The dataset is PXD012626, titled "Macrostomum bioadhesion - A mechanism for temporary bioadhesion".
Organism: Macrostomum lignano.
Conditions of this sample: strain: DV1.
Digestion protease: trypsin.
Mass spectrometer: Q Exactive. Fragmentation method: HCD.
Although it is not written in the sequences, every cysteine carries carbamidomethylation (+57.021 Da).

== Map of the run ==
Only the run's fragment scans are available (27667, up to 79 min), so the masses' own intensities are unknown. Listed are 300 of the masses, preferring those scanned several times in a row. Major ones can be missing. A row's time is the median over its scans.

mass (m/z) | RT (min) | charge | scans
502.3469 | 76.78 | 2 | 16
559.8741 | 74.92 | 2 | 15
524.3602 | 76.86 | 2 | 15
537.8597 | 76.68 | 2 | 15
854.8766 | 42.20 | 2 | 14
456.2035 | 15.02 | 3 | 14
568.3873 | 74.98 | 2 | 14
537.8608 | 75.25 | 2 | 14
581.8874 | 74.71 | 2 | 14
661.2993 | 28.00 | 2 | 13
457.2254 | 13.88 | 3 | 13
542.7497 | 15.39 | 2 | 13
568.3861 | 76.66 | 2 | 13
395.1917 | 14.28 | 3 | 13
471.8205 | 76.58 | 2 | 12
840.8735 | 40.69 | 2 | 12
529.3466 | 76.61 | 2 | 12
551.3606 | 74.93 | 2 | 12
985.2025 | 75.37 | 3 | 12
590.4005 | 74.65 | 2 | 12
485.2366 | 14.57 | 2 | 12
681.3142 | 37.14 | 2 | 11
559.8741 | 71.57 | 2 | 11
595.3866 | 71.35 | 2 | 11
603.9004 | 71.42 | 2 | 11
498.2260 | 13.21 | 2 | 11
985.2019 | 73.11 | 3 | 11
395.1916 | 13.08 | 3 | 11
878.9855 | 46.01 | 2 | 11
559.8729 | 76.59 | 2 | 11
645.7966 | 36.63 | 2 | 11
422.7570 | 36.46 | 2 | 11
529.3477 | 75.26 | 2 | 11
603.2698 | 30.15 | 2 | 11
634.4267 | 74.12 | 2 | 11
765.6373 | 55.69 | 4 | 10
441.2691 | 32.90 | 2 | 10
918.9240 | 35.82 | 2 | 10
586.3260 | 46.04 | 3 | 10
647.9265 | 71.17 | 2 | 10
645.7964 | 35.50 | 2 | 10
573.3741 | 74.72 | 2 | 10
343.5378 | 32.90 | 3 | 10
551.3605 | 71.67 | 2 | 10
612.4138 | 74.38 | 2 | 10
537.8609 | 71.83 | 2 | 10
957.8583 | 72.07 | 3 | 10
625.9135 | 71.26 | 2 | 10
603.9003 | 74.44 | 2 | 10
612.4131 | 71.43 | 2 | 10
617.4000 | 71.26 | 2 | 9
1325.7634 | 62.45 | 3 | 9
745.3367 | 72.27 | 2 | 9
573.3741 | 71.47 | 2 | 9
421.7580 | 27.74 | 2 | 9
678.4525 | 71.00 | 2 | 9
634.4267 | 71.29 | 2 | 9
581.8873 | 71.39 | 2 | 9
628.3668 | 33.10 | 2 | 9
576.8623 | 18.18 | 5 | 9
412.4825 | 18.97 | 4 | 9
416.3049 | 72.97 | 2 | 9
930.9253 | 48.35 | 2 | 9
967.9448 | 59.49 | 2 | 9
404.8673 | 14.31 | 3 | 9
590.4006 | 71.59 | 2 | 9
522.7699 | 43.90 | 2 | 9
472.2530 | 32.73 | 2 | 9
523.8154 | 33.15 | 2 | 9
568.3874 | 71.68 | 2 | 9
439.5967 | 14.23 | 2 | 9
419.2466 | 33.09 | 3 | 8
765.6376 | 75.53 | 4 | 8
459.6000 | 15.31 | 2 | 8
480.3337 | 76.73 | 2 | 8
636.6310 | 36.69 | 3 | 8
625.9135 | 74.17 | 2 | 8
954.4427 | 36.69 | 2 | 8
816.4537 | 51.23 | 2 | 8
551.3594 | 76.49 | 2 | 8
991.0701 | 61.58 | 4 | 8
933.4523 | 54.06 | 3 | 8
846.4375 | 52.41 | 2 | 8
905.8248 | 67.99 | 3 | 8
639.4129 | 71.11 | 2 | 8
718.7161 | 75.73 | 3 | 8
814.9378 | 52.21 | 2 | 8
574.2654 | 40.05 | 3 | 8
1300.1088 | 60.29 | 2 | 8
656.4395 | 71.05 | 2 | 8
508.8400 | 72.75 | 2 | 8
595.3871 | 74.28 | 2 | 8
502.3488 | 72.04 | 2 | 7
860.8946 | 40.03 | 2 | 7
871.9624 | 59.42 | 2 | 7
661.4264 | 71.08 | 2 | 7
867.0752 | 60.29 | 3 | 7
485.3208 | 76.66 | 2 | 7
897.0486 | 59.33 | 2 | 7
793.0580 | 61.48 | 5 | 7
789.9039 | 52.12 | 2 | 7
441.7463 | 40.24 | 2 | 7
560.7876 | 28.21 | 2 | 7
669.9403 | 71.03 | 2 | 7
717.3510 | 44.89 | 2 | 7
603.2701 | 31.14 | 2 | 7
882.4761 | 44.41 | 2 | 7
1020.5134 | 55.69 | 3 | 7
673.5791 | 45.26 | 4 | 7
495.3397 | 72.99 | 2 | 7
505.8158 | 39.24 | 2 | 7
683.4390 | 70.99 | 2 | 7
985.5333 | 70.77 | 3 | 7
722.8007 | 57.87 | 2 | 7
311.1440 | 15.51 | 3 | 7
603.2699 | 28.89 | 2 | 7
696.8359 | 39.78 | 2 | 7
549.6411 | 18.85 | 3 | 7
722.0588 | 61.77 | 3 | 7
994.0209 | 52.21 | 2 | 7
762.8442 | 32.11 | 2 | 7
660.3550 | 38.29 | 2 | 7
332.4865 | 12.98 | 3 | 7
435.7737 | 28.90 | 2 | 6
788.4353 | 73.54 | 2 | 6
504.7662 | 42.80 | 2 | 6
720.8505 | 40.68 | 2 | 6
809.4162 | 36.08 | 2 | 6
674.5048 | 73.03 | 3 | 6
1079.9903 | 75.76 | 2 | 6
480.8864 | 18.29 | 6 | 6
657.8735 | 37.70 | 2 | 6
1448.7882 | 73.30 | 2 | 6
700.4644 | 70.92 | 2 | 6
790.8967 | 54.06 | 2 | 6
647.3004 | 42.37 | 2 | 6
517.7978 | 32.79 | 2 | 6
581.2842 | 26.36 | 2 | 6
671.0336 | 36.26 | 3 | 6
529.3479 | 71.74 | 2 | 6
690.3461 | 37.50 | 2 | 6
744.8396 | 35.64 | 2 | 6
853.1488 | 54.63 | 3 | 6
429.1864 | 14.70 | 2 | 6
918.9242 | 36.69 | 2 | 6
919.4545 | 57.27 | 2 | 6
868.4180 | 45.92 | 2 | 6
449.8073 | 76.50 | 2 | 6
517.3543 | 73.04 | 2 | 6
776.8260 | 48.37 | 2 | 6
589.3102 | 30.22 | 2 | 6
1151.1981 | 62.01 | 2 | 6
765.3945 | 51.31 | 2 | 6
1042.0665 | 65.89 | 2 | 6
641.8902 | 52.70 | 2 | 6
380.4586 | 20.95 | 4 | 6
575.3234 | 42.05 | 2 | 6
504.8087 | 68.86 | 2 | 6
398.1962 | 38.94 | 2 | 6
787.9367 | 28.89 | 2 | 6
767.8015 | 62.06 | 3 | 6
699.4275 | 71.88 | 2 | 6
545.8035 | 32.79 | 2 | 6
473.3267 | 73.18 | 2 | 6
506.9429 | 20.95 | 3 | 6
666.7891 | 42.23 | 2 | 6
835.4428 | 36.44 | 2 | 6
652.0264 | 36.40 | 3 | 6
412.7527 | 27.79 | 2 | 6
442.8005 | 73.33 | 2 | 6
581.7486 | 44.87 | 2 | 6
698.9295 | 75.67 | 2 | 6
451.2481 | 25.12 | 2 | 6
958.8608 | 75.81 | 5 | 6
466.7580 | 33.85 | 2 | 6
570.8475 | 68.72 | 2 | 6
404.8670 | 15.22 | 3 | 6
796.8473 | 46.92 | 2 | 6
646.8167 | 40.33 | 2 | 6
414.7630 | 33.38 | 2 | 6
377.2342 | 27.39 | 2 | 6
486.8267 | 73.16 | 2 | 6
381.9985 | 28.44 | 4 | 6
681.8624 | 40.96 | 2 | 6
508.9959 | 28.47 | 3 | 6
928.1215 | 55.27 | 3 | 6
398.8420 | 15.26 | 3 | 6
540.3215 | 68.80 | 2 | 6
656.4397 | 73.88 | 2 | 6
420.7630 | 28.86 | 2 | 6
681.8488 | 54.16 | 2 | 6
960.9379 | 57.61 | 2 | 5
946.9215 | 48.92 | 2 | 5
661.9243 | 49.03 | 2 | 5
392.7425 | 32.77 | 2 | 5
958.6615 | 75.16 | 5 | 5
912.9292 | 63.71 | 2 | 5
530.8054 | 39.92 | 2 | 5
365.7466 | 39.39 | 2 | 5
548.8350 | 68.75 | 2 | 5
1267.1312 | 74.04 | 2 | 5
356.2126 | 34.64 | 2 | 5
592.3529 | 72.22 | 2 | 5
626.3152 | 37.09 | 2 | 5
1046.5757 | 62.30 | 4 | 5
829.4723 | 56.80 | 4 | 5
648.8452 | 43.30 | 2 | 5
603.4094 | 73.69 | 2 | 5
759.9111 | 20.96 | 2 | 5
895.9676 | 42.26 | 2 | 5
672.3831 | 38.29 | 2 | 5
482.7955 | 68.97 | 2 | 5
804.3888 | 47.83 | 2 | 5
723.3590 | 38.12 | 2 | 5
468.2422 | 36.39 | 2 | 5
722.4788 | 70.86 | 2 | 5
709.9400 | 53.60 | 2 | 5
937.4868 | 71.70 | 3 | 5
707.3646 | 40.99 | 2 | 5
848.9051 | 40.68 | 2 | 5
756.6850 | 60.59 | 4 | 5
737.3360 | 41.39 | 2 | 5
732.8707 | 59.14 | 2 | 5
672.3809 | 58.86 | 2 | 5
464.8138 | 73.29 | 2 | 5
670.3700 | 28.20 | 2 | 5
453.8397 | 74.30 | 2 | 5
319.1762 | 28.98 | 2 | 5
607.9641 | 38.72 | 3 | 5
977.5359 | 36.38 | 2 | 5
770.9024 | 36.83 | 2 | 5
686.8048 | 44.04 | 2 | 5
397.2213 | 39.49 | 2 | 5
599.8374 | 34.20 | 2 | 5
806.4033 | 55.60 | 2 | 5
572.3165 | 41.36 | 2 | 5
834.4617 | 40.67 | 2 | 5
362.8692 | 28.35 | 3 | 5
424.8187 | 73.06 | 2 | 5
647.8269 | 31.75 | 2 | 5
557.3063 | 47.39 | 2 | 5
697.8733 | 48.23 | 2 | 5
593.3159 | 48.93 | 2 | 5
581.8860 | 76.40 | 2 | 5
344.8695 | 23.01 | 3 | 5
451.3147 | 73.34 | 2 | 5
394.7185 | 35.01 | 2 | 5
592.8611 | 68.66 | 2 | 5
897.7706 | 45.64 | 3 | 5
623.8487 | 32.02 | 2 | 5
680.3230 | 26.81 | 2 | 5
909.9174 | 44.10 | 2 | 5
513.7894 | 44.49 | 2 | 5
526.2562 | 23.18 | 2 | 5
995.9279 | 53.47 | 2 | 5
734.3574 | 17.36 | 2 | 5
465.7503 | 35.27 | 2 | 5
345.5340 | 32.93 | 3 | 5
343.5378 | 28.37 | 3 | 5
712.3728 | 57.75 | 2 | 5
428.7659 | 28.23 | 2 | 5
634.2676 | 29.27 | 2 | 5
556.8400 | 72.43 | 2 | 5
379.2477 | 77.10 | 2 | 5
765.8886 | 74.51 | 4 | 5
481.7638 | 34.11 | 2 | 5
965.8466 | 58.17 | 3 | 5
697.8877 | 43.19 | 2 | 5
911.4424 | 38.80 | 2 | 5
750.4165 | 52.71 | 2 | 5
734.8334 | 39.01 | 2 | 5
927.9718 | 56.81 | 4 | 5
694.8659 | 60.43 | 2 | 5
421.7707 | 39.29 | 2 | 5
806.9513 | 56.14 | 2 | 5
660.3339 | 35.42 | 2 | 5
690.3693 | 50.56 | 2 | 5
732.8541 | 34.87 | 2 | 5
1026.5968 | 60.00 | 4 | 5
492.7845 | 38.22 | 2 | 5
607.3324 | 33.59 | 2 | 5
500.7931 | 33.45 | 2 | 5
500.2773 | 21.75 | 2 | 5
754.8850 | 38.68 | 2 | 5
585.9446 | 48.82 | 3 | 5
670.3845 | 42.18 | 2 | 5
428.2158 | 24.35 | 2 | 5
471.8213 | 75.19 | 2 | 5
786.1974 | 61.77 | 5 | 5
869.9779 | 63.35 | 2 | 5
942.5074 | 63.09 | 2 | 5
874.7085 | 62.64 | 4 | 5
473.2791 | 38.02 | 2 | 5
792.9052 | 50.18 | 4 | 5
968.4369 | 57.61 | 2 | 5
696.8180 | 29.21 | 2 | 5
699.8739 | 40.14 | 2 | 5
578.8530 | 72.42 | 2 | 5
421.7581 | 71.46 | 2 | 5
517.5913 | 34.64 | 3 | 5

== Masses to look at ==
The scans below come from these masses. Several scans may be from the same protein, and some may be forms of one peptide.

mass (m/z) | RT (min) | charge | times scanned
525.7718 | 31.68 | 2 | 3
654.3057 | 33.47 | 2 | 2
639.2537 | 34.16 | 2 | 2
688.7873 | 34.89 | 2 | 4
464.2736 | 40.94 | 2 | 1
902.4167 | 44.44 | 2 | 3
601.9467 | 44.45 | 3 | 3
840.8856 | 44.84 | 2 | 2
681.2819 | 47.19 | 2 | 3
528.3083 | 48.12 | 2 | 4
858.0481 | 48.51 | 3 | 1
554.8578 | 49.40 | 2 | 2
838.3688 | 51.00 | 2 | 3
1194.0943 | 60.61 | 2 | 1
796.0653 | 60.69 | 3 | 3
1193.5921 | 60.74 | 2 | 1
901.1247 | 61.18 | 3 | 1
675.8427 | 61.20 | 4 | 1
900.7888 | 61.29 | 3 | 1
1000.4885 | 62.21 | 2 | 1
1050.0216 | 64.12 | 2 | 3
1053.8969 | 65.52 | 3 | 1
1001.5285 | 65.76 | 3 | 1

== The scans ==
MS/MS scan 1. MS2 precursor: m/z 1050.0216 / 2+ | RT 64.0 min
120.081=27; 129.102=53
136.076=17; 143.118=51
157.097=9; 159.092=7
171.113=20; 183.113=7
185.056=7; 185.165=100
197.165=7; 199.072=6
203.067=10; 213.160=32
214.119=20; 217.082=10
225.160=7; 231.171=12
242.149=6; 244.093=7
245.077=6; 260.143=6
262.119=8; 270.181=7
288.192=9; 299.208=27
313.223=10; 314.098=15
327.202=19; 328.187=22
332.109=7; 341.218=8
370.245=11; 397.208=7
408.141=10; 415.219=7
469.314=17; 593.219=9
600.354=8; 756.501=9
Proposed peptide: LVDSENFDEYMKALGVGLV 90%
Assigned peaks: 231.171 y2+; 288.192 y3+; 756.501 y8+; 213.160 b2+; 328.187 b3+; 415.219 b4+; 270.181 y3-H2O+; 397.208 b4-H2O+; 185.165 a2+; 214.119 internal GVG; 242.149 internal ALG; 313.223 internal KAL; 314.098 internal DSE-H2O; 327.202 internal LGVG; 332.109 internal DSE; 341.218 internal ALGV; 370.245 internal KALG; 408.141 internal DEY; 120.081 Imm-F; 136.076 Imm-Y

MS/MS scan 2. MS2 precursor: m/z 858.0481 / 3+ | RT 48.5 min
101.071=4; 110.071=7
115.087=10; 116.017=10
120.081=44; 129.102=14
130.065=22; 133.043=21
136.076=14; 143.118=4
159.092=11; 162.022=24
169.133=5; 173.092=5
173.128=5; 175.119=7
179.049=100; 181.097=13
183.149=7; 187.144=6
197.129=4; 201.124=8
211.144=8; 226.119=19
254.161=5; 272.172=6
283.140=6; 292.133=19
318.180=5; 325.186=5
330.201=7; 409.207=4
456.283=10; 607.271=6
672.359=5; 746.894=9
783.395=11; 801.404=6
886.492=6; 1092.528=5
Proposed peptide: no confident match

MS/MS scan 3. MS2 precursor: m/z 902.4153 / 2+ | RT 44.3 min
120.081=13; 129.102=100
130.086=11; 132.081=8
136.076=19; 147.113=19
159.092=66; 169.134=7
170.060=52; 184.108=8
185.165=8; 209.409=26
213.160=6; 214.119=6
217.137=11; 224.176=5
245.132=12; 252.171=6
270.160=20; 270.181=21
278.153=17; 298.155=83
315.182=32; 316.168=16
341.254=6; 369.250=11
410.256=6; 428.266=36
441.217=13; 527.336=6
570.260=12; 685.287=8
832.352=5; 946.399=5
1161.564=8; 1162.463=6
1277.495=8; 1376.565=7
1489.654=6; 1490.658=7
Proposed peptide: WKLVDSENFDEYMK 99%
Assigned peaks: 147.113 y1+; 278.153 y2+; 441.217 y3+; 570.260 y4+; 685.287 y5+; 832.352 y6+; 946.399 y7+; 1162.463 y9+; 1277.495 y10+; 1376.565 y11+; 1489.654 y12+; 315.182 b2+; 428.266 b3+; 527.336 b4+; 129.102 y1-H2O+; 130.086 y1-NH3+; 298.155 b2-NH3+; 410.256 b3-H2O+; 185.165 internal LV-CO; 213.160 internal LV; 341.254 internal KLV; 120.081 Imm-F; 136.076 Imm-Y; 159.092 Imm-W; 1490.658 y12+ M+1

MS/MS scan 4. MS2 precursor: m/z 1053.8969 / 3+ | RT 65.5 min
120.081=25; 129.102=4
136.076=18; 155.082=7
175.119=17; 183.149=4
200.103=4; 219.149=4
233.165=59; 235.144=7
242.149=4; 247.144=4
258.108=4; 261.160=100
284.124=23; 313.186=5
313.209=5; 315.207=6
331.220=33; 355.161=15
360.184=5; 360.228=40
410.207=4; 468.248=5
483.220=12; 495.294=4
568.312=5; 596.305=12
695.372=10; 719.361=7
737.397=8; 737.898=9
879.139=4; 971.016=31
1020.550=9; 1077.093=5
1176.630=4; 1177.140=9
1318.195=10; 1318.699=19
Proposed peptide: IFVYPGEAQLVPALADLVASVIGDCLDRR via the M+2 peak 90%
Assigned peaks: 175.119 y1+; 331.220 y2+; 719.361 y5+; 360.184 y5++; 737.397 y13++; 971.016 y18++; 1020.550 y19++; 1077.093 y20++; 1176.630 y22++; 1318.195 y25++; 261.160 b2+; 360.228 b3+; 313.209 y2-H2O+; 233.165 a2+; 155.082 internal PG; 200.103 internal AQ; 219.149 internal FV-CO; 242.149 internal QL; 247.144 internal FV; 258.108 internal GEA; 284.124 internal PGE; 313.186 internal AQL; 355.161 internal PGEA; 410.207 internal FVY; 468.248 internal PALAD; 483.220 internal PGEAQ; 596.305 internal PGEAQL; 120.081 Imm-F; 136.076 Imm-Y; 737.898 y13++ M+1; 1177.140 y22++ M+1; 1318.699 y25++ M+1

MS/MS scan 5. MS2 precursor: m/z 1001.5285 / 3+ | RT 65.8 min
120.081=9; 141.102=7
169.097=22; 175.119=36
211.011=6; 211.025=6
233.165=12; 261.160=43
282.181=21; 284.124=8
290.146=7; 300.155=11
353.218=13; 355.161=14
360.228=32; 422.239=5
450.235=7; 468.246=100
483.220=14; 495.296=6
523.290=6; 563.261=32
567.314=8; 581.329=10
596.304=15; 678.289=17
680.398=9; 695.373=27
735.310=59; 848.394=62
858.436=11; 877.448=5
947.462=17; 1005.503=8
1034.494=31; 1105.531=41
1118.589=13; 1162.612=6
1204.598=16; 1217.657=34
Proposed peptide: IFVYPGEAQLVPALADLVASVIGDCLDR via the M+1 peak 99%
Assigned peaks: 175.119 y1+; 290.146 y2+; 563.261 y4+; 678.289 y5+; 735.310 y6+; 848.394 y7+; 947.462 y8+; 1034.494 y9+; 1105.531 y10+; 1204.598 y11+; 261.160 b2+; 360.228 b3+; 523.290 b4+; 877.448 b8+; 1005.503 b9+; 1118.589 b10+; 1217.657 b11+; 233.165 a2+; 495.296 a4+; 141.102 internal PA-CO; 169.097 internal PA; 282.181 internal PAL; 284.124 internal PGE; 300.155 internal LAD; 353.218 internal PALA; 355.161 internal PGEA; 468.246 internal PALAD; 483.220 internal PGEAQ; 581.329 internal PALADL; 596.304 internal PGEAQL; 120.081 Imm-F

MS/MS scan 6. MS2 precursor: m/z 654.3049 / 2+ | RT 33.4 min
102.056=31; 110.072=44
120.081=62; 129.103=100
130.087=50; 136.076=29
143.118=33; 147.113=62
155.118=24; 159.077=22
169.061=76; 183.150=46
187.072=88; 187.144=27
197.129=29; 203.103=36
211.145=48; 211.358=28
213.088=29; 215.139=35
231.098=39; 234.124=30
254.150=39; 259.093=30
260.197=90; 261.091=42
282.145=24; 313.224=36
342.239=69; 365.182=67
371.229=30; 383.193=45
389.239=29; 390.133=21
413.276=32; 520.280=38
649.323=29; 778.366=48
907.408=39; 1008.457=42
Proposed peptide: EGLTEEEMELK 99%
Assigned peaks: 147.113 y1+; 260.197 y2+; 389.239 y3+; 520.280 y4+; 649.323 y5+; 778.366 y6+; 907.408 y7+; 1008.457 y8+; 187.072 b2+; 129.103 y1-H2O+; 130.087 y1-NH3+; 371.229 y3-H2O+; 169.061 b2-H2O+; 282.145 b3-H2O+; 383.193 b4-H2O+; 102.056 a1+; 159.077 a2+; 187.144 internal LT-CO; 197.129 internal LT-H2O; 203.103 internal TE-CO; 213.088 internal TE-H2O; 215.139 internal LT; 231.098 internal TE; 259.093 internal EE; 261.091 internal EM; 390.133 internal EEM

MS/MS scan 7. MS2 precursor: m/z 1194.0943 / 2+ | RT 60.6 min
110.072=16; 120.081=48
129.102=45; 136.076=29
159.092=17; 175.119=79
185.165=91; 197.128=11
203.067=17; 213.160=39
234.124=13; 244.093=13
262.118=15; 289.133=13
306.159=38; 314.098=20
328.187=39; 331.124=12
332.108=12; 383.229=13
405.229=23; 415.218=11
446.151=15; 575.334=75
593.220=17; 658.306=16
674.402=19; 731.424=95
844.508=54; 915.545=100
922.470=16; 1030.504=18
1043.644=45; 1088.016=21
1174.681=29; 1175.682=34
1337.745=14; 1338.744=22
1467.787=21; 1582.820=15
Proposed peptide: LVDSENFDEYMKALGVGLVMR via the M+1 peak 98%
Assigned peaks: 175.119 y1+; 306.159 y2+; 405.229 y3+; 575.334 y5+; 674.402 y6+; 731.424 y7+; 844.508 y8+; 915.545 y9+; 1043.644 y10+; 1174.681 y11+; 1337.745 y12+; 213.160 b2+; 328.187 b3+; 415.218 b4+; 658.306 b6+; 289.133 y2-NH3+; 185.165 a2+; 203.067 internal DS; 234.124 internal NF-CO; 244.093 internal EN; 262.118 internal NF; 314.098 internal DSE-H2O; 331.124 internal SEN; 332.108 internal DSE; 446.151 internal DSEN; 120.081 Imm-F; 136.076 Imm-Y; 1175.682 y11+ M+1; 1338.744 y12+ M+1

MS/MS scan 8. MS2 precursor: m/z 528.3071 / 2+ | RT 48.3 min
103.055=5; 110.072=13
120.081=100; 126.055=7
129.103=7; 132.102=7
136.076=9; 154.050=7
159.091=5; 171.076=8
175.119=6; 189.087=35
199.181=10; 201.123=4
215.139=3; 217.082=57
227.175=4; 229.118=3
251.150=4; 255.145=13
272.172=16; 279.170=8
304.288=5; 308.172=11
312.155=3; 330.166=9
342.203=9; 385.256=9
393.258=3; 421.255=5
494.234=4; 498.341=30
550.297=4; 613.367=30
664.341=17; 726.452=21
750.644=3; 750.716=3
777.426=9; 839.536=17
Proposed peptide: LLDESLPLR 55%; else LLDESLLPR 5%
Assigned peaks for the leading candidate: 175.119 y1+; 385.256 y3+; 498.341 y4+; 227.175 b2+; 342.203 b3+; 199.181 a2+

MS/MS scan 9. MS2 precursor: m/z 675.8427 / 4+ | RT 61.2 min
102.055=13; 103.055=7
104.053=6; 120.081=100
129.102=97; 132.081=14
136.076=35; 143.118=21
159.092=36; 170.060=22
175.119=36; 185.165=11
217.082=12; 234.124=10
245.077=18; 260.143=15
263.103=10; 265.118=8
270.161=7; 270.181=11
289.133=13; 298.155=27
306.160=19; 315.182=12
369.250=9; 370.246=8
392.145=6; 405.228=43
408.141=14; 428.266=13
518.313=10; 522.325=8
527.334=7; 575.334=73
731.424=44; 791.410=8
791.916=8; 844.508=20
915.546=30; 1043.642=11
Against scan 3, this peptide measures about 896.53 Da heavier. The peaks in common include that scan's b2+, b3+ and b4+. Moved by the same mass: scan 3's y1+ to 1043.642 (y10+ here).
Proposed peptide: WKLVDSENFDEYMKALGVGLVMR 99%
Assigned peaks: 175.119 y1+; 306.160 y2+; 405.228 y3+; 518.313 y4+; 575.334 y5+; 731.424 y7+; 844.508 y8+; 915.546 y9+; 1043.642 y10+; 522.325 y10++; 791.410 y14++; 315.182 b2+; 428.266 b3+; 527.334 b4+; 289.133 y2-NH3+; 298.155 b2-NH3+; 217.082 internal SE; 245.077 internal DE; 260.143 internal MK; 263.103 internal FD; 270.181 internal LGV; 369.250 internal VGLV; 370.246 internal KALG; 392.145 internal FDE; 408.141 internal DEY; 102.055 Imm-E; 104.053 Imm-M; 120.081 Imm-F; 136.076 Imm-Y; 159.092 Imm-W; 791.916 y14++ M+1

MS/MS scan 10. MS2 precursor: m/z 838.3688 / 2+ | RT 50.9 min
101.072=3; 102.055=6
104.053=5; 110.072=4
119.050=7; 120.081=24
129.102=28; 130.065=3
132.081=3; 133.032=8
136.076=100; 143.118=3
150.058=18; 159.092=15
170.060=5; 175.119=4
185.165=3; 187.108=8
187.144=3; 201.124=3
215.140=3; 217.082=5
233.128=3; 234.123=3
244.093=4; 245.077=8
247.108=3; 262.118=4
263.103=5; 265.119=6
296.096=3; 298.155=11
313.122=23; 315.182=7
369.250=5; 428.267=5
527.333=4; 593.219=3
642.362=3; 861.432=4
Relative to scan 3, this peptide measures about 128.09 Da lighter. Shared peaks include that scan's b2+, b3+ and b4+. Shifted by that mass: scan 3's y2+ to 150.058 (y1+ here), y3+ to 313.122 (y2+ here).
Proposed peptide: WKLVDSENFDEYM 99%
Assigned peaks: 150.058 y1+; 313.122 y2+; 315.182 b2+; 428.267 b3+; 527.333 b4+; 642.362 b5+; 298.155 b2-NH3+; 217.082 internal SE; 234.123 internal NF-CO; 244.093 internal EN; 245.077 internal DE; 262.118 internal NF; 263.103 internal FD; 102.055 Imm-E; 104.053 Imm-M; 120.081 Imm-F; 136.076 Imm-Y; 159.092 Imm-W

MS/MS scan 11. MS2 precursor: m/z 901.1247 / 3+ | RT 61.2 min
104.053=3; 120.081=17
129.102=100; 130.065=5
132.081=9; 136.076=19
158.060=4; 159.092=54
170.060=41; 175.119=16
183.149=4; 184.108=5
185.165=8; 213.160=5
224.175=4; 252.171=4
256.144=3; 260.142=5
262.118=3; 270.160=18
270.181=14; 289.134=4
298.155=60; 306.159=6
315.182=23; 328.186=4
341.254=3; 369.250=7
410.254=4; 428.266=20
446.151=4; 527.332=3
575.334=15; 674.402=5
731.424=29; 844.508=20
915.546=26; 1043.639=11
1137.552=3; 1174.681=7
Proposed peptide: WKLVDSENFDEYMKALGVGLVMR via the M+1 peak 98%
Assigned peaks: 175.119 y1+; 306.159 y2+; 575.334 y5+; 674.402 y6+; 731.424 y7+; 844.508 y8+; 915.546 y9+; 1043.639 y10+; 1174.681 y11+; 315.182 b2+; 428.266 b3+; 527.332 b4+; 289.134 y2-NH3+; 298.155 b2-NH3+; 410.254 b3-H2O+; 185.165 internal LV-CO; 213.160 internal LV; 260.142 internal MK; 262.118 internal NF; 270.181 internal LGV; 328.186 internal LVD; 341.254 internal KLV; 369.250 internal VGLV; 446.151 internal DSEN; 104.053 Imm-M; 120.081 Imm-F; 136.076 Imm-Y; 159.092 Imm-W

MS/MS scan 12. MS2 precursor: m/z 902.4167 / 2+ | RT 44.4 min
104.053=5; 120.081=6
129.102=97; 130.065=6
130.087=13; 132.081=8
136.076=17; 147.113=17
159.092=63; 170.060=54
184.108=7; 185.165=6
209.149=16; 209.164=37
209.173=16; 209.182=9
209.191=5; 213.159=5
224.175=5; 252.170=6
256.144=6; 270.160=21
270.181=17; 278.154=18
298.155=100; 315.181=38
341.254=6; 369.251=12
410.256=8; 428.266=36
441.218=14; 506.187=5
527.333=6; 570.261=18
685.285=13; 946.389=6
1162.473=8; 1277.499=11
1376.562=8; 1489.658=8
The same precursor as scan 3 and at about the same time. The peaks in common include that scan's y3+, y4+, y5+, y7+, y9+, y10+, y11+ and y12+.
Proposed peptide: WKLVDSENFDEYMK 99%
Assigned peaks: 147.113 y1+; 278.154 y2+; 441.218 y3+; 570.261 y4+; 685.285 y5+; 946.389 y7+; 1162.473 y9+; 1277.499 y10+; 1376.562 y11+; 1489.658 y12+; 315.181 b2+; 428.266 b3+; 527.333 b4+; 129.102 y1-H2O+; 130.087 y1-NH3+; 298.155 b2-NH3+; 410.256 b3-H2O+; 185.165 internal LV-CO; 213.159 internal LV; 341.254 internal KLV; 506.187 internal ENFD; 104.053 Imm-M; 120.081 Imm-F; 136.076 Imm-Y; 159.092 Imm-W

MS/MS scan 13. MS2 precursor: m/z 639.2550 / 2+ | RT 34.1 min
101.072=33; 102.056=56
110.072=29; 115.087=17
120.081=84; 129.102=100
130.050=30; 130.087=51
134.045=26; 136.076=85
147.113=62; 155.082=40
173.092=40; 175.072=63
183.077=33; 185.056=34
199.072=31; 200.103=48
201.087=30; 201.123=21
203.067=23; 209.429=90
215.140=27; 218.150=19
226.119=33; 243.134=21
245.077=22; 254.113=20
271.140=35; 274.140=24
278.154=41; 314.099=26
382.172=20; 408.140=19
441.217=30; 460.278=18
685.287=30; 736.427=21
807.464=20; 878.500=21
Against scan 3, this peptide measures about 526.32 Da lighter. Recurring here: that scan's y1+, y2+, y3+ and y5+.
Proposed peptide: DSENFDEYMK 99%
Assigned peaks: 147.113 y1+; 278.154 y2+; 441.217 y3+; 685.287 y5+; 203.067 b2+; 129.102 y1-H2O+; 130.087 y1-NH3+; 185.056 b2-H2O+; 314.099 b3-H2O+; 175.072 a2+; 408.140 internal DEY; 102.056 Imm-E; 120.081 Imm-F; 136.076 Imm-Y

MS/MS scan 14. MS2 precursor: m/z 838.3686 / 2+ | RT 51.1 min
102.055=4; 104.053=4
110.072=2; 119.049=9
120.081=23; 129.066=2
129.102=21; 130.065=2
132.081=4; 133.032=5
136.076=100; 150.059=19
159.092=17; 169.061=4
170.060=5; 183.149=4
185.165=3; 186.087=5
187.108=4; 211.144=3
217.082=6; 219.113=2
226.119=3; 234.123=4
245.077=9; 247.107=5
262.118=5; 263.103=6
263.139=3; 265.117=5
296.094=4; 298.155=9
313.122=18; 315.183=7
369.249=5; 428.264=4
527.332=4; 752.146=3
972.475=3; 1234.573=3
Same precursor as scan 10 and at about the same time. Recurring here: that scan's b2+, b3+, b4+, y1+ and y2+.
Proposed peptide: WKLVDSENFDEYM 99%
Assigned peaks: 150.059 y1+; 313.122 y2+; 315.183 b2+; 428.264 b3+; 527.332 b4+; 972.475 b8+; 1234.573 b10+; 298.155 b2-NH3+; 217.082 internal SE; 234.123 internal NF-CO; 245.077 internal DE; 262.118 internal NF; 263.103 internal FD; 102.055 Imm-E; 104.053 Imm-M; 120.081 Imm-F; 136.076 Imm-Y; 159.092 Imm-W

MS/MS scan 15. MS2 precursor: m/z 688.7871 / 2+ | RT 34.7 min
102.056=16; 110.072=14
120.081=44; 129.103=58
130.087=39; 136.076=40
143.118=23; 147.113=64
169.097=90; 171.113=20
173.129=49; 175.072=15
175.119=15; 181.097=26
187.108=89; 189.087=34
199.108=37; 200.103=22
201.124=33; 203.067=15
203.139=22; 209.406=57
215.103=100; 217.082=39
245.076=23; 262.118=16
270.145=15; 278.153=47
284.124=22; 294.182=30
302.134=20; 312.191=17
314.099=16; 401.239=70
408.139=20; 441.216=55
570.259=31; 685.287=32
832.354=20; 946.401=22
Against scan 13, the neutral mass is about 99.06 Da heavier. The peaks in common include scan 13's y1+, y2+, y3+ and y5+. Moved by the same mass: that scan's b2+ to 302.134 (b3+ here).
Proposed peptide: VDSENFDEYMK 99%
Assigned peaks: 147.113 y1+; 278.153 y2+; 441.216 y3+; 570.259 y4+; 685.287 y5+; 832.354 y6+; 946.401 y7+; 215.103 b2+; 302.134 b3+; 129.103 y1-H2O+; 130.087 y1-NH3+; 284.124 b3-H2O+; 187.108 a2+; 175.072 internal DS-CO; 189.087 internal SE-CO; 203.067 internal DS; 217.082 internal SE; 245.076 internal DE; 262.118 internal NF; 408.139 internal DEY; 102.056 Imm-E; 120.081 Imm-F; 136.076 Imm-Y

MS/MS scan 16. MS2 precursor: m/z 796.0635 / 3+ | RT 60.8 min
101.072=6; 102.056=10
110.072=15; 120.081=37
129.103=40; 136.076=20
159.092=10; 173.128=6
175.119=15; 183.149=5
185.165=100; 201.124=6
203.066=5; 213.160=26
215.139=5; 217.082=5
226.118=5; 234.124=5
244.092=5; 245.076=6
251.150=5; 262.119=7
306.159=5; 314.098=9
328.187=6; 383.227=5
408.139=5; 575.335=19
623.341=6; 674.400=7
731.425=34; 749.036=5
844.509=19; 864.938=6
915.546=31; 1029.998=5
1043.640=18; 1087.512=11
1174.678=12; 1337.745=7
Compared with scan 1, the neutral mass is about 287.14 Da heavier. Shared peaks include scan 1's b2+ and b3+. Shifted by that mass: scan 1's y3+ to 575.335 (y5+ here), y8+ to 1043.640 (y10+ here).
Proposed peptide: LVDSENFDEYMKALGVGLVMR 99%
Assigned peaks: 175.119 y1+; 306.159 y2+; 575.335 y5+; 674.400 y6+; 731.425 y7+; 844.509 y8+; 915.546 y9+; 1043.640 y10+; 1174.678 y11+; 1337.745 y12+; 864.938 y15++; 1029.998 y18++; 1087.512 y19++; 213.160 b2+; 328.187 b3+; 251.150 y4-NH3++; 185.165 a2+; 203.066 internal DS; 217.082 internal SE; 234.124 internal NF-CO; 244.092 internal EN; 245.076 internal DE; 262.119 internal NF; 408.139 internal DEY; 102.056 Imm-E; 120.081 Imm-F; 136.076 Imm-Y

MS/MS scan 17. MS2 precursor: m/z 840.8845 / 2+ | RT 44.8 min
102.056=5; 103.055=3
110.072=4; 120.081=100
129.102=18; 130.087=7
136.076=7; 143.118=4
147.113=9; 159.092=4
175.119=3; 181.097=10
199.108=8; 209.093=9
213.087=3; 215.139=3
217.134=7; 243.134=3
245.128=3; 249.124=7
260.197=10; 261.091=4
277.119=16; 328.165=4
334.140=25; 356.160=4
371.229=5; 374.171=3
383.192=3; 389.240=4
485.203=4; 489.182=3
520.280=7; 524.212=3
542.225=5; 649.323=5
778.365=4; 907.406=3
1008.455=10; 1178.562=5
Relative to scan 6, this peptide measures about 373.16 Da heavier. Shared peaks include that scan's y1+, y2+, y3+, y4+, y5+, y6+, y7+ and y8+.
Proposed peptide: EPFEGLTEEEMELK 99%
Assigned peaks: 147.113 y1+; 260.197 y2+; 389.240 y3+; 520.280 y4+; 649.323 y5+; 778.365 y6+; 907.406 y7+; 1008.455 y8+; 1178.562 y10+; 374.171 b3+; 129.102 y1-H2O+; 130.087 y1-NH3+; 371.229 y3-H2O+; 209.093 b2-H2O+; 356.160 b3-H2O+; 485.203 b4-H2O+; 542.225 b5-H2O+; 102.056 a1+; 199.108 a2+; 215.139 internal LT; 217.134 internal PF-CO; 243.134 internal EL; 245.128 internal PF; 249.124 internal FE-CO; 261.091 internal EM; 277.119 internal FE; 334.140 internal FEG; 489.182 internal TEEE; 120.081 Imm-F

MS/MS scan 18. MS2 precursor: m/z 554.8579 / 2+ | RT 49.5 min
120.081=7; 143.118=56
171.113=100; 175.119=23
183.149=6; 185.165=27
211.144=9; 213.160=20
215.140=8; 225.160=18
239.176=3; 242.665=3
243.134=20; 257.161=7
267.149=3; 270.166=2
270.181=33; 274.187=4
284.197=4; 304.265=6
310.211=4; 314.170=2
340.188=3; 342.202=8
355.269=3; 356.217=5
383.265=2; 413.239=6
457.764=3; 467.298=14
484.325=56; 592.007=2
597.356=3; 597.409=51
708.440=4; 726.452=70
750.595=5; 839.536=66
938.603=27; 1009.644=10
Proposed peptide: VAVLELPLVR 99%
Assigned peaks: 175.119 y1+; 274.187 y2+; 484.325 y4+; 597.409 y5+; 726.452 y6+; 839.536 y7+; 938.603 y8+; 1009.644 y9+; 171.113 b2+; 270.181 b3+; 383.265 b4+; 257.161 y2-NH3+; 467.298 y4-NH3+; 708.440 y6-H2O+; 143.118 a2+; 355.269 a4+; 183.149 internal LP-CO; 185.165 internal VL-CO; 211.144 internal LP; 213.160 internal VL; 215.140 internal LE-CO; 243.134 internal LE; 284.197 internal AVL; 310.211 internal PLV; 340.188 internal ELP; 342.202 internal VLE; 356.217 internal LEL; 413.239 internal AVLE

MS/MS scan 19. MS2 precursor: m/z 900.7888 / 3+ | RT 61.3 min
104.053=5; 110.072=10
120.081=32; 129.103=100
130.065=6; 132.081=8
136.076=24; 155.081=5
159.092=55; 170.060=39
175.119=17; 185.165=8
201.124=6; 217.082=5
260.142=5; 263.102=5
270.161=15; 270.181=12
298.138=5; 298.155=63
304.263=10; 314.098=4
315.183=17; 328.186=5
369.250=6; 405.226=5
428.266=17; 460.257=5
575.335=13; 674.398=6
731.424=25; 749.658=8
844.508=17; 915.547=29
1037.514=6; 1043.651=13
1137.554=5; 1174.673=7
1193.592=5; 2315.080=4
Same neutral mass as scan 9, in a different charge state and at about the same time. Recurring here: scan 9's b3+, y1+, y3+, y5+, y7+, y8+, y9+ and y10+.
Proposed peptide: WKLVDSENFDEYMKALGVGLVMR 99%
Assigned peaks: 175.119 y1+; 405.226 y3+; 575.335 y5+; 674.398 y6+; 731.424 y7+; 844.508 y8+; 915.547 y9+; 1043.651 y10+; 1174.673 y11+; 1193.592 y21++; 315.183 b2+; 428.266 b3+; 298.155 b2-NH3+; 217.082 internal SE; 260.142 internal MK; 263.102 internal FD; 270.181 internal LGV; 328.186 internal LVD; 369.250 internal VGLV; 104.053 Imm-M; 120.081 Imm-F; 136.076 Imm-Y; 159.092 Imm-W

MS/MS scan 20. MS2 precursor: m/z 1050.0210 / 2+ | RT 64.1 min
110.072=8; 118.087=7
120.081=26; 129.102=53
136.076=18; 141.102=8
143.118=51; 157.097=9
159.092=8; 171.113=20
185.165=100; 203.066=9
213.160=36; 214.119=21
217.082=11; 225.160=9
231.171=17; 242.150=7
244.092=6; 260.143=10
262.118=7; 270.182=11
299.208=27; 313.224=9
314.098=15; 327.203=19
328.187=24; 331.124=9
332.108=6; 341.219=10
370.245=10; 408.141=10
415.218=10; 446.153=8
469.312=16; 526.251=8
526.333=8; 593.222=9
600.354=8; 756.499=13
The same precursor as scan 1 and at about the same time. Recurring here: scan 1's b2+, b3+, b4+, y2+ and y8+.
Proposed peptide: LVDSENFDEYMKALGVGLV 90%
Assigned peaks: 118.087 y1+; 231.171 y2+; 756.499 y8+; 213.160 b2+; 328.187 b3+; 415.218 b4+; 270.182 y3-H2O+; 526.251 b5-H2O+; 185.165 a2+; 214.119 internal GVG; 242.150 internal ALG; 313.224 internal KAL; 314.098 internal DSE-H2O; 327.203 internal LGVG; 331.124 internal SEN; 332.108 internal DSE; 341.219 internal ALGV; 370.245 internal KALG; 408.141 internal DEY; 446.153 internal DSEN; 120.081 Imm-F; 136.076 Imm-Y

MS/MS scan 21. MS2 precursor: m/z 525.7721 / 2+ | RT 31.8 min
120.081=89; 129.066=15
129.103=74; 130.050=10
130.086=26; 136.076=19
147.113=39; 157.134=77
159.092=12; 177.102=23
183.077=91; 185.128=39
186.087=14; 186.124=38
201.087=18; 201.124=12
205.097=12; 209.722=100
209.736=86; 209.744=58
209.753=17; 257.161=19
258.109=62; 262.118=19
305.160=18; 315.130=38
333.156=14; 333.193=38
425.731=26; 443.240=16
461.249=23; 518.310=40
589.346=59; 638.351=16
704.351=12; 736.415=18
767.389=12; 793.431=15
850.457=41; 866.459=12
Proposed peptide: (ac)-SAGGFAGKWK 99%
Assigned peaks: 147.113 y1+; 333.193 y2+; 518.310 y4+; 589.346 y5+; 736.415 y6+; 793.431 y7+; 850.457 y8+; 425.731 y8++; 461.249 y9++; 130.050 b1+; 201.087 b2+; 258.109 b3+; 315.130 b4+; 129.103 y1-H2O+; 130.086 y1-NH3+; 183.077 b2-H2O+; 129.066 internal AG; 177.102 internal GF-CO; 186.087 internal AGG; 186.124 internal GK; 205.097 internal GF; 257.161 internal AGK; 262.118 internal GGF; 333.156 internal AGGF; 443.240 internal AGKW; 120.081 Imm-F; 159.092 Imm-W

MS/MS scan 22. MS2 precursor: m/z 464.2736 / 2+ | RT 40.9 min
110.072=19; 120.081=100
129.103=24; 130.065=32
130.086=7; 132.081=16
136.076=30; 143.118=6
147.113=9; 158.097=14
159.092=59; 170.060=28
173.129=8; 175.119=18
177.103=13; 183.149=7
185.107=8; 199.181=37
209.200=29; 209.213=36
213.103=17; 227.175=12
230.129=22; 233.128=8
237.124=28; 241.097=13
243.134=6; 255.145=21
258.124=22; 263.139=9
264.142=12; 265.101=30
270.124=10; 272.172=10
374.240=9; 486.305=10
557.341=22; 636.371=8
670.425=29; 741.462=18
Proposed peptide: WALATLPR 99%
Assigned peaks: 175.119 y1+; 272.172 y2+; 486.305 y4+; 557.341 y5+; 670.425 y6+; 741.462 y7+; 258.124 b2+; 255.145 y2-NH3+; 230.129 a2+; 159.092 Imm-W

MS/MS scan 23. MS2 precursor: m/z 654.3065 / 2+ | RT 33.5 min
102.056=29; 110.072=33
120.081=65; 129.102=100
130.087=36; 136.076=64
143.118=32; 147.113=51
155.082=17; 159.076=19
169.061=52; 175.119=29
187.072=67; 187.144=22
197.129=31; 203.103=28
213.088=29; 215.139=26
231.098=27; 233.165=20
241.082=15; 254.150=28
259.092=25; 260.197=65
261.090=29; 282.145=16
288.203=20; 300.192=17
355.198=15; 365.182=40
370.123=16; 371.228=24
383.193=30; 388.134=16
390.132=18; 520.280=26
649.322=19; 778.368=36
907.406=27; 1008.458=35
Same precursor as scan 6 and at about the same time. Shared peaks include scan 6's b2+, y1+, y2+, y4+, y5+, y6+, y7+ and y8+.
Proposed peptide: EGLTEEEMELK 99%
Assigned peaks: 147.113 y1+; 260.197 y2+; 520.280 y4+; 649.322 y5+; 778.368 y6+; 907.406 y7+; 1008.458 y8+; 187.072 b2+; 129.102 y1-H2O+; 130.087 y1-NH3+; 371.228 y3-H2O+; 169.061 b2-H2O+; 282.145 b3-H2O+; 383.193 b4-H2O+; 102.056 a1+; 159.076 a2+; 187.144 internal LT-CO; 197.129 internal LT-H2O; 203.103 internal TE-CO; 213.088 internal TE-H2O; 215.139 internal LT; 231.098 internal TE; 241.082 internal EE-H2O; 259.092 internal EE; 261.090 internal EM; 370.123 internal EEE-H2O; 388.134 internal EEE; 390.132 internal EEM

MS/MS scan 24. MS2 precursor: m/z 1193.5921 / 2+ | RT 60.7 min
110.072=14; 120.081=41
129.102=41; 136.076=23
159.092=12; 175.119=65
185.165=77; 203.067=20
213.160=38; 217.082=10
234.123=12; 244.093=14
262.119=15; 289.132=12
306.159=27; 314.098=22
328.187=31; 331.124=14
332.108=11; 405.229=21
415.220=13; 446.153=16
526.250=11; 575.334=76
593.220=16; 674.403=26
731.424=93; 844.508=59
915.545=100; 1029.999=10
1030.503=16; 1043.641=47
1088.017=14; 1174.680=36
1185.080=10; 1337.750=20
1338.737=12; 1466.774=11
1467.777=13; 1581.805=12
Same neutral mass as scan 16, at another charge and at about the same time. Recurring here: that scan's y6+, y7+, y8+, y9+, y10+, y11+, y12+ and y18++.
Proposed peptide: LVDSENFDEYMKALGVGLVMR 99%
Assigned peaks: 175.119 y1+; 306.159 y2+; 405.229 y3+; 575.334 y5+; 674.403 y6+; 731.424 y7+; 844.508 y8+; 915.545 y9+; 1043.641 y10+; 1174.680 y11+; 1337.750 y12+; 1581.805 y14+; 1029.999 y18++; 213.160 b2+; 328.187 b3+; 415.220 b4+; 289.132 y2-NH3+; 526.250 b5-H2O+; 185.165 a2+; 1185.080 precursor-NH3++; 203.067 internal DS; 217.082 internal SE; 234.123 internal NF-CO; 244.093 internal EN; 262.119 internal NF; 314.098 internal DSE-H2O; 331.124 internal SEN; 332.108 internal DSE; 446.153 internal DSEN; 120.081 Imm-F; 136.076 Imm-Y; 1030.503 y18++ M+1

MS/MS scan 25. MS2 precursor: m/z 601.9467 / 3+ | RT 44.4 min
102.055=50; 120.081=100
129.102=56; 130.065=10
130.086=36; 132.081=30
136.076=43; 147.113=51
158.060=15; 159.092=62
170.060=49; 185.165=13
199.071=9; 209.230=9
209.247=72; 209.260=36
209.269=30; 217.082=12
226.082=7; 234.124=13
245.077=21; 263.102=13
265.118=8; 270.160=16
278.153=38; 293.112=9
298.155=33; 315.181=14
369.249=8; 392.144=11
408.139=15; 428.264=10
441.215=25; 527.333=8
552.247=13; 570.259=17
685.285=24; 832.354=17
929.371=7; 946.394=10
Same neutral mass as scan 12, at another charge and at about the same time. Shared peaks include scan 12's b3+, b4+, y1+, y2+, y3+, y4+, y5+ and y7+.
Proposed peptide: WKLVDSENFDEYMK 99%
Assigned peaks: 147.113 y1+; 278.153 y2+; 441.215 y3+; 570.259 y4+; 685.285 y5+; 832.354 y6+; 946.394 y7+; 315.181 b2+; 428.264 b3+; 527.333 b4+; 129.102 y1-H2O+; 130.086 y1-NH3+; 552.247 y4-H2O+; 929.371 y7-NH3+; 298.155 b2-NH3+; 199.071 internal SE-H2O; 217.082 internal SE; 245.077 internal DE; 263.102 internal FD; 265.118 internal EY-CO; 293.112 internal EY; 392.144 internal FDE; 408.139 internal DEY; 102.055 Imm-E; 120.081 Imm-F; 136.076 Imm-Y; 159.092 Imm-W

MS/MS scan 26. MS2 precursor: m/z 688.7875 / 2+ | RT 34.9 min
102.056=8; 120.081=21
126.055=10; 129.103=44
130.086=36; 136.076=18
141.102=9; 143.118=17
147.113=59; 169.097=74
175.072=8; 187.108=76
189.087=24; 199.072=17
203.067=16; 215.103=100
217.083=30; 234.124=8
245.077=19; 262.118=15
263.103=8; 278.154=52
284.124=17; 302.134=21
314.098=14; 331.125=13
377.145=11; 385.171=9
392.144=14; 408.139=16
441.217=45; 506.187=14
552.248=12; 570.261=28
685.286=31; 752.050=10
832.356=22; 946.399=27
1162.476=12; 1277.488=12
The same precursor as scan 15 and at about the same time. The peaks in common include scan 15's b3+, y1+, y2+, y3+, y4+, y5+, y6+ and y7+.
Proposed peptide: VDSENFDEYMK 99%
Assigned peaks: 147.113 y1+; 278.154 y2+; 441.217 y3+; 570.261 y4+; 685.286 y5+; 832.356 y6+; 946.399 y7+; 1162.476 y9+; 215.103 b2+; 302.134 b3+; 129.103 y1-H2O+; 130.086 y1-NH3+; 552.248 y4-H2O+; 284.124 b3-H2O+; 187.108 a2+; 175.072 internal DS-CO; 189.087 internal SE-CO; 199.072 internal SE-H2O; 203.067 internal DS; 217.083 internal SE; 234.124 internal NF-CO; 245.077 internal DE; 262.118 internal NF; 263.103 internal FD; 331.125 internal SEN; 377.145 internal NFD; 392.144 internal FDE; 408.139 internal DEY; 506.187 internal ENFD; 102.056 Imm-E; 120.081 Imm-F; 136.076 Imm-Y

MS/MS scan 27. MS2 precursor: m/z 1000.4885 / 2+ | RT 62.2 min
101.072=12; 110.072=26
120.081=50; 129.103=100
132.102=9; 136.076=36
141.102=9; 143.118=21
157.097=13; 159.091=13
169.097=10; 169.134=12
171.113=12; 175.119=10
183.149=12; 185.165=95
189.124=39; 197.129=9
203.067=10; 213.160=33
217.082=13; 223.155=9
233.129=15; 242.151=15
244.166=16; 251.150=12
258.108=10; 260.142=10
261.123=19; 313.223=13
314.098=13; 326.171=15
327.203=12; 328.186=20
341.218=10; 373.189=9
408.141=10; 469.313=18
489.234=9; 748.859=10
Compared with scan 20, this peptide measures about 99.06 Da lighter. The peaks in common include that scan's b2+ and b3+. Shifted by that mass: that scan's y2+ to 132.102 (y1+ here).
Proposed peptide: LVDSENFDEYMKALGVGL 60%
Assigned peaks: 132.102 y1+; 189.124 y2+; 213.160 b2+; 328.186 b3+; 171.113 y2-H2O+; 327.203 y4-H2O+; 185.165 a2+; 242.151 internal ALG; 313.223 internal KAL; 341.218 internal ALGV; 408.141 internal DEY; 120.081 Imm-F; 136.076 Imm-Y

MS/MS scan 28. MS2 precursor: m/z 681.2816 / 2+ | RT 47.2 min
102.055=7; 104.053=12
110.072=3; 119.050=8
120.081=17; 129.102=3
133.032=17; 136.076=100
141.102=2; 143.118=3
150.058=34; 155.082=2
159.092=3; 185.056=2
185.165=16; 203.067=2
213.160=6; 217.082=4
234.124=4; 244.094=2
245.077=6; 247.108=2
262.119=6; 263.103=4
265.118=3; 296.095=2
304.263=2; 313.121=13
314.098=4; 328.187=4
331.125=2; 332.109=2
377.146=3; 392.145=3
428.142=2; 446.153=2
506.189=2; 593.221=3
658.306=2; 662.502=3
Compared with scan 14, this peptide measures about 314.17 Da lighter. The peaks in common include that scan's y1+ and y2+. Shifted by that mass: scan 14's b4+ to 213.160 (b2+ here), b8+ to 658.306 (b6+ here).
Proposed peptide: LVDSENFDEYM 99%
Assigned peaks: 150.058 y1+; 313.121 y2+; 213.160 b2+; 328.187 b3+; 658.306 b6+; 185.165 a2+; 185.056 internal DS-H2O; 203.067 internal DS; 217.082 internal SE; 234.124 internal NF-CO; 244.094 internal EN; 245.077 internal DE; 262.119 internal NF; 263.103 internal FD; 314.098 internal DSE-H2O; 331.125 internal SEN; 332.109 internal DSE; 377.146 internal NFD; 392.145 internal FDE; 446.153 internal DSEN; 506.189 internal ENFD; 102.055 Imm-E; 104.053 Imm-M; 120.081 Imm-F; 136.076 Imm-Y

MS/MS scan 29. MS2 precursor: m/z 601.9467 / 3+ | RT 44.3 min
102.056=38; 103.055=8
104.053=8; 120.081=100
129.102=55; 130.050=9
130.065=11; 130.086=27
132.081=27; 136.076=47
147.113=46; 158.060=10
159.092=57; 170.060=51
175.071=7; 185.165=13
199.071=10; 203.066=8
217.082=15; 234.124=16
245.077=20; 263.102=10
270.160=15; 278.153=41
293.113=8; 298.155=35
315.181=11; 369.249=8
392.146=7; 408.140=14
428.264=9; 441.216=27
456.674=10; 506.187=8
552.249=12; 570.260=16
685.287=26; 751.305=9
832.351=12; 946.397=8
The same precursor as scan 25 and at about the same time. Shared peaks include scan 25's b3+, y1+, y2+, y3+, y4+, y5+, y6+ and y7+.
Proposed peptide: WKLVDSENFDEYMK 99%
Assigned peaks: 147.113 y1+; 278.153 y2+; 441.216 y3+; 570.260 y4+; 685.287 y5+; 832.351 y6+; 946.397 y7+; 315.181 b2+; 428.264 b3+; 129.102 y1-H2O+; 130.086 y1-NH3+; 552.249 y4-H2O+; 298.155 b2-NH3+; 175.071 internal DS-CO; 199.071 internal SE-H2O; 203.066 internal DS; 217.082 internal SE; 245.077 internal DE; 263.102 internal FD; 293.113 internal EY; 392.146 internal FDE; 408.140 internal DEY; 506.187 internal ENFD; 102.056 Imm-E; 104.053 Imm-M; 120.081 Imm-F; 136.076 Imm-Y; 159.092 Imm-W

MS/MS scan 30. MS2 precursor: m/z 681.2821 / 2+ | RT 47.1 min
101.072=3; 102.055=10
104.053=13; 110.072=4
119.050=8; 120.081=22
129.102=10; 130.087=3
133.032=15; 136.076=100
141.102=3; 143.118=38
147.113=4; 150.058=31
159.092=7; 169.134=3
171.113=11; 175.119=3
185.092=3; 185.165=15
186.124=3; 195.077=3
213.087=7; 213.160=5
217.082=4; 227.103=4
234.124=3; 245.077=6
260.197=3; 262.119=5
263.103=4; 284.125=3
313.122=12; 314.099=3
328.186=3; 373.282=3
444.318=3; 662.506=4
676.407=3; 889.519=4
Proposed peptide: LVDSENFDEYM 45%
Assigned peaks: 150.058 y1+; 313.122 y2+; 213.160 b2+; 328.186 b3+; 185.165 a2+; 217.082 internal SE; 234.124 internal NF-CO; 245.077 internal DE; 262.119 internal NF; 263.103 internal FD; 102.055 Imm-E; 104.053 Imm-M; 120.081 Imm-F; 136.076 Imm-Y

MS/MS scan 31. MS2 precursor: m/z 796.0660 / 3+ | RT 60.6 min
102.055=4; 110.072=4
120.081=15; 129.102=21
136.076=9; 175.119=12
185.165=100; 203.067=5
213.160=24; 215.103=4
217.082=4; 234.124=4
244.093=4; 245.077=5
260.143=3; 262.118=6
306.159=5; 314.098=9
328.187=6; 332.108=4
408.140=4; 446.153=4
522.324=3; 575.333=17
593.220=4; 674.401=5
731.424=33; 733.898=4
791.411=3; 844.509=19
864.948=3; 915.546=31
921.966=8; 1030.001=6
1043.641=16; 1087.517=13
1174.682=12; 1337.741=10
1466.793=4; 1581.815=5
The same neutral mass as scan 24, at another charge and at about the same time. Shared peaks include scan 24's y7+, y8+, y9+, y10+, y11+, y12+, y14+ and y18++.
Proposed peptide: LVDSENFDEYMKALGVGLVMR 99%
Assigned peaks: 175.119 y1+; 306.159 y2+; 575.333 y5+; 674.401 y6+; 731.424 y7+; 844.509 y8+; 915.546 y9+; 1043.641 y10+; 522.324 y10++; 1174.682 y11+; 1337.741 y12+; 1466.793 y13+; 733.898 y13++; 1581.815 y14+; 791.411 y14++; 864.948 y15++; 921.966 y16++; 1030.001 y18++; 1087.517 y19++; 213.160 b2+; 328.187 b3+; 185.165 a2+; 203.067 internal DS; 215.103 internal VD; 217.082 internal SE; 234.124 internal NF-CO; 244.093 internal EN; 245.077 internal DE; 260.143 internal MK; 262.118 internal NF; 314.098 internal DSE-H2O; 332.108 internal DSE; 408.140 internal DEY; 446.153 internal DSEN; 102.055 Imm-E; 120.081 Imm-F; 136.076 Imm-Y

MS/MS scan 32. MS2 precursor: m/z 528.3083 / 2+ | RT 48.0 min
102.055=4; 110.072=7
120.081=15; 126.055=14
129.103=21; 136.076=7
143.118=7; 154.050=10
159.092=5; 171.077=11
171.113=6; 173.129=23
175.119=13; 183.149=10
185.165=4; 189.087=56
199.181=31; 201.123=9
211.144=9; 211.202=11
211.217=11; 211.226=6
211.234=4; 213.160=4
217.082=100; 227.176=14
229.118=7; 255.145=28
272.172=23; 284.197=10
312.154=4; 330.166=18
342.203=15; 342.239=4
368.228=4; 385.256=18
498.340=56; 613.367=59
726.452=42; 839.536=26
Proposed peptide: LLDESLPLR 60%
Assigned peaks: 175.119 y1+; 385.256 y3+; 498.340 y4+; 227.176 b2+; 342.203 b3+; 368.228 y3-NH3+; 199.181 a2+; 312.154 internal ESL-H2O; 330.166 internal ESL; 102.055 Imm-E

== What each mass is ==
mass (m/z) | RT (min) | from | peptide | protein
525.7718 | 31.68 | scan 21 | (ac)-SAGGFAGKWK | FABP domain-containing protein (A0A1I8IW94)
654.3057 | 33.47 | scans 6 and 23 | EGLTEEEMELK | Uncharacterized protein (A0A267DXG3)
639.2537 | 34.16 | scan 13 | DSENFDEYMK | FABP domain-containing protein (A0A1I8IW94)
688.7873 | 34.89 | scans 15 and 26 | VDSENFDEYMK | FABP domain-containing protein (A0A1I8IW94)
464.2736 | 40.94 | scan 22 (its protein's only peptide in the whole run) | WALATLPR | (S)-2-hydroxy-acid oxidase (A0A1I8HMQ3) (rests on one peptide)
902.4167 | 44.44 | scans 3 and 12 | WKLVDSENFDEYMK | FABP domain-containing protein (A0A1I8IW94)
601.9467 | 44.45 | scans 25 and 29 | WKLVDSENFDEYMK | FABP domain-containing protein (A0A1I8IW94)
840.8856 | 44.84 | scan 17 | EPFEGLTEEEMELK | Uncharacterized protein (A0A267DXG3)
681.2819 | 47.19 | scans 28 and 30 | LVDSENFDEYM | FABP domain-containing protein (A0A1I8IW94)
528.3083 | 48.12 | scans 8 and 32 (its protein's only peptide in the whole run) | LLDESLPLR (uncertain) | B-block_TFIIIC domain-containing protein (A0A1I8H152), if the peptide is right (rests on one peptide)
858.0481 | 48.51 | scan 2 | unknown | -
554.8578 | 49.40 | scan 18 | VAVLELPLVR | Uncharacterized protein (A0A267DXG3)
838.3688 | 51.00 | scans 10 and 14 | WKLVDSENFDEYM | FABP domain-containing protein (A0A1I8IW94)
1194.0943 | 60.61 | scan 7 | LVDSENFDEYMKALGVGLVMR via the M+1 peak | FABP domain-containing protein (A0A1I8IW94)
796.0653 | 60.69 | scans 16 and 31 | LVDSENFDEYMKALGVGLVMR | FABP domain-containing protein (A0A1I8IW94)
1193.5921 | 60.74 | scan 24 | LVDSENFDEYMKALGVGLVMR | FABP domain-containing protein (A0A1I8IW94)
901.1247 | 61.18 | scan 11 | WKLVDSENFDEYMKALGVGLVMR via the M+1 peak | FABP domain-containing protein (A0A1I8IW94)
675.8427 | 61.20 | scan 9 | WKLVDSENFDEYMKALGVGLVMR | FABP domain-containing protein (A0A1I8IW94)
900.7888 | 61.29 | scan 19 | WKLVDSENFDEYMKALGVGLVMR | FABP domain-containing protein (A0A1I8IW94)
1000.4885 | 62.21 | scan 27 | LVDSENFDEYMKALGVGL (uncertain) | FABP domain-containing protein (A0A1I8IW94), if the peptide is right
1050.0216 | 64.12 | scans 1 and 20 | LVDSENFDEYMKALGVGLV | FABP domain-containing protein (A0A1I8IW94)
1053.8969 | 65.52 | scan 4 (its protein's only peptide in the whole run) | IFVYPGEAQLVPALADLVASVIGDCLDRR via the M+2 peak | 6-phosphogluconolactonase (A0A267GKP1) (rests on one peptide)
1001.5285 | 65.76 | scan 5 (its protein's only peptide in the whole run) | IFVYPGEAQLVPALADLVASVIGDCLDR via the M+1 peak | 6-phosphogluconolactonase (A0A267GKP1) (rests on one peptide)

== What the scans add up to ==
- Scans 1, 3, 7, 9, 10, 11, 12, 13, 14, 15, 16, 19, 20, 21, 24, 25, 26, 28, 29 and 31: 9 peptides of FABP domain-containing protein (A0A1I8IW94). These scans cover residues 191-221 of its 790 residues. Scans 27 and 30 may belong here too.
- Scans 4 and 5: 2 peptides of 6-phosphogluconolactonase (BOX15_Mlig009380g1, A0A267GKP1). These scans cover residues 5-33 of its 251 residues.
- Scans 6, 17, 18 and 23: 3 peptides of Uncharacterized protein (BOX15_Mlig014137g1, A0A267DXG3). These scans cover residues 18-31 and 96-105 of its 118 residues.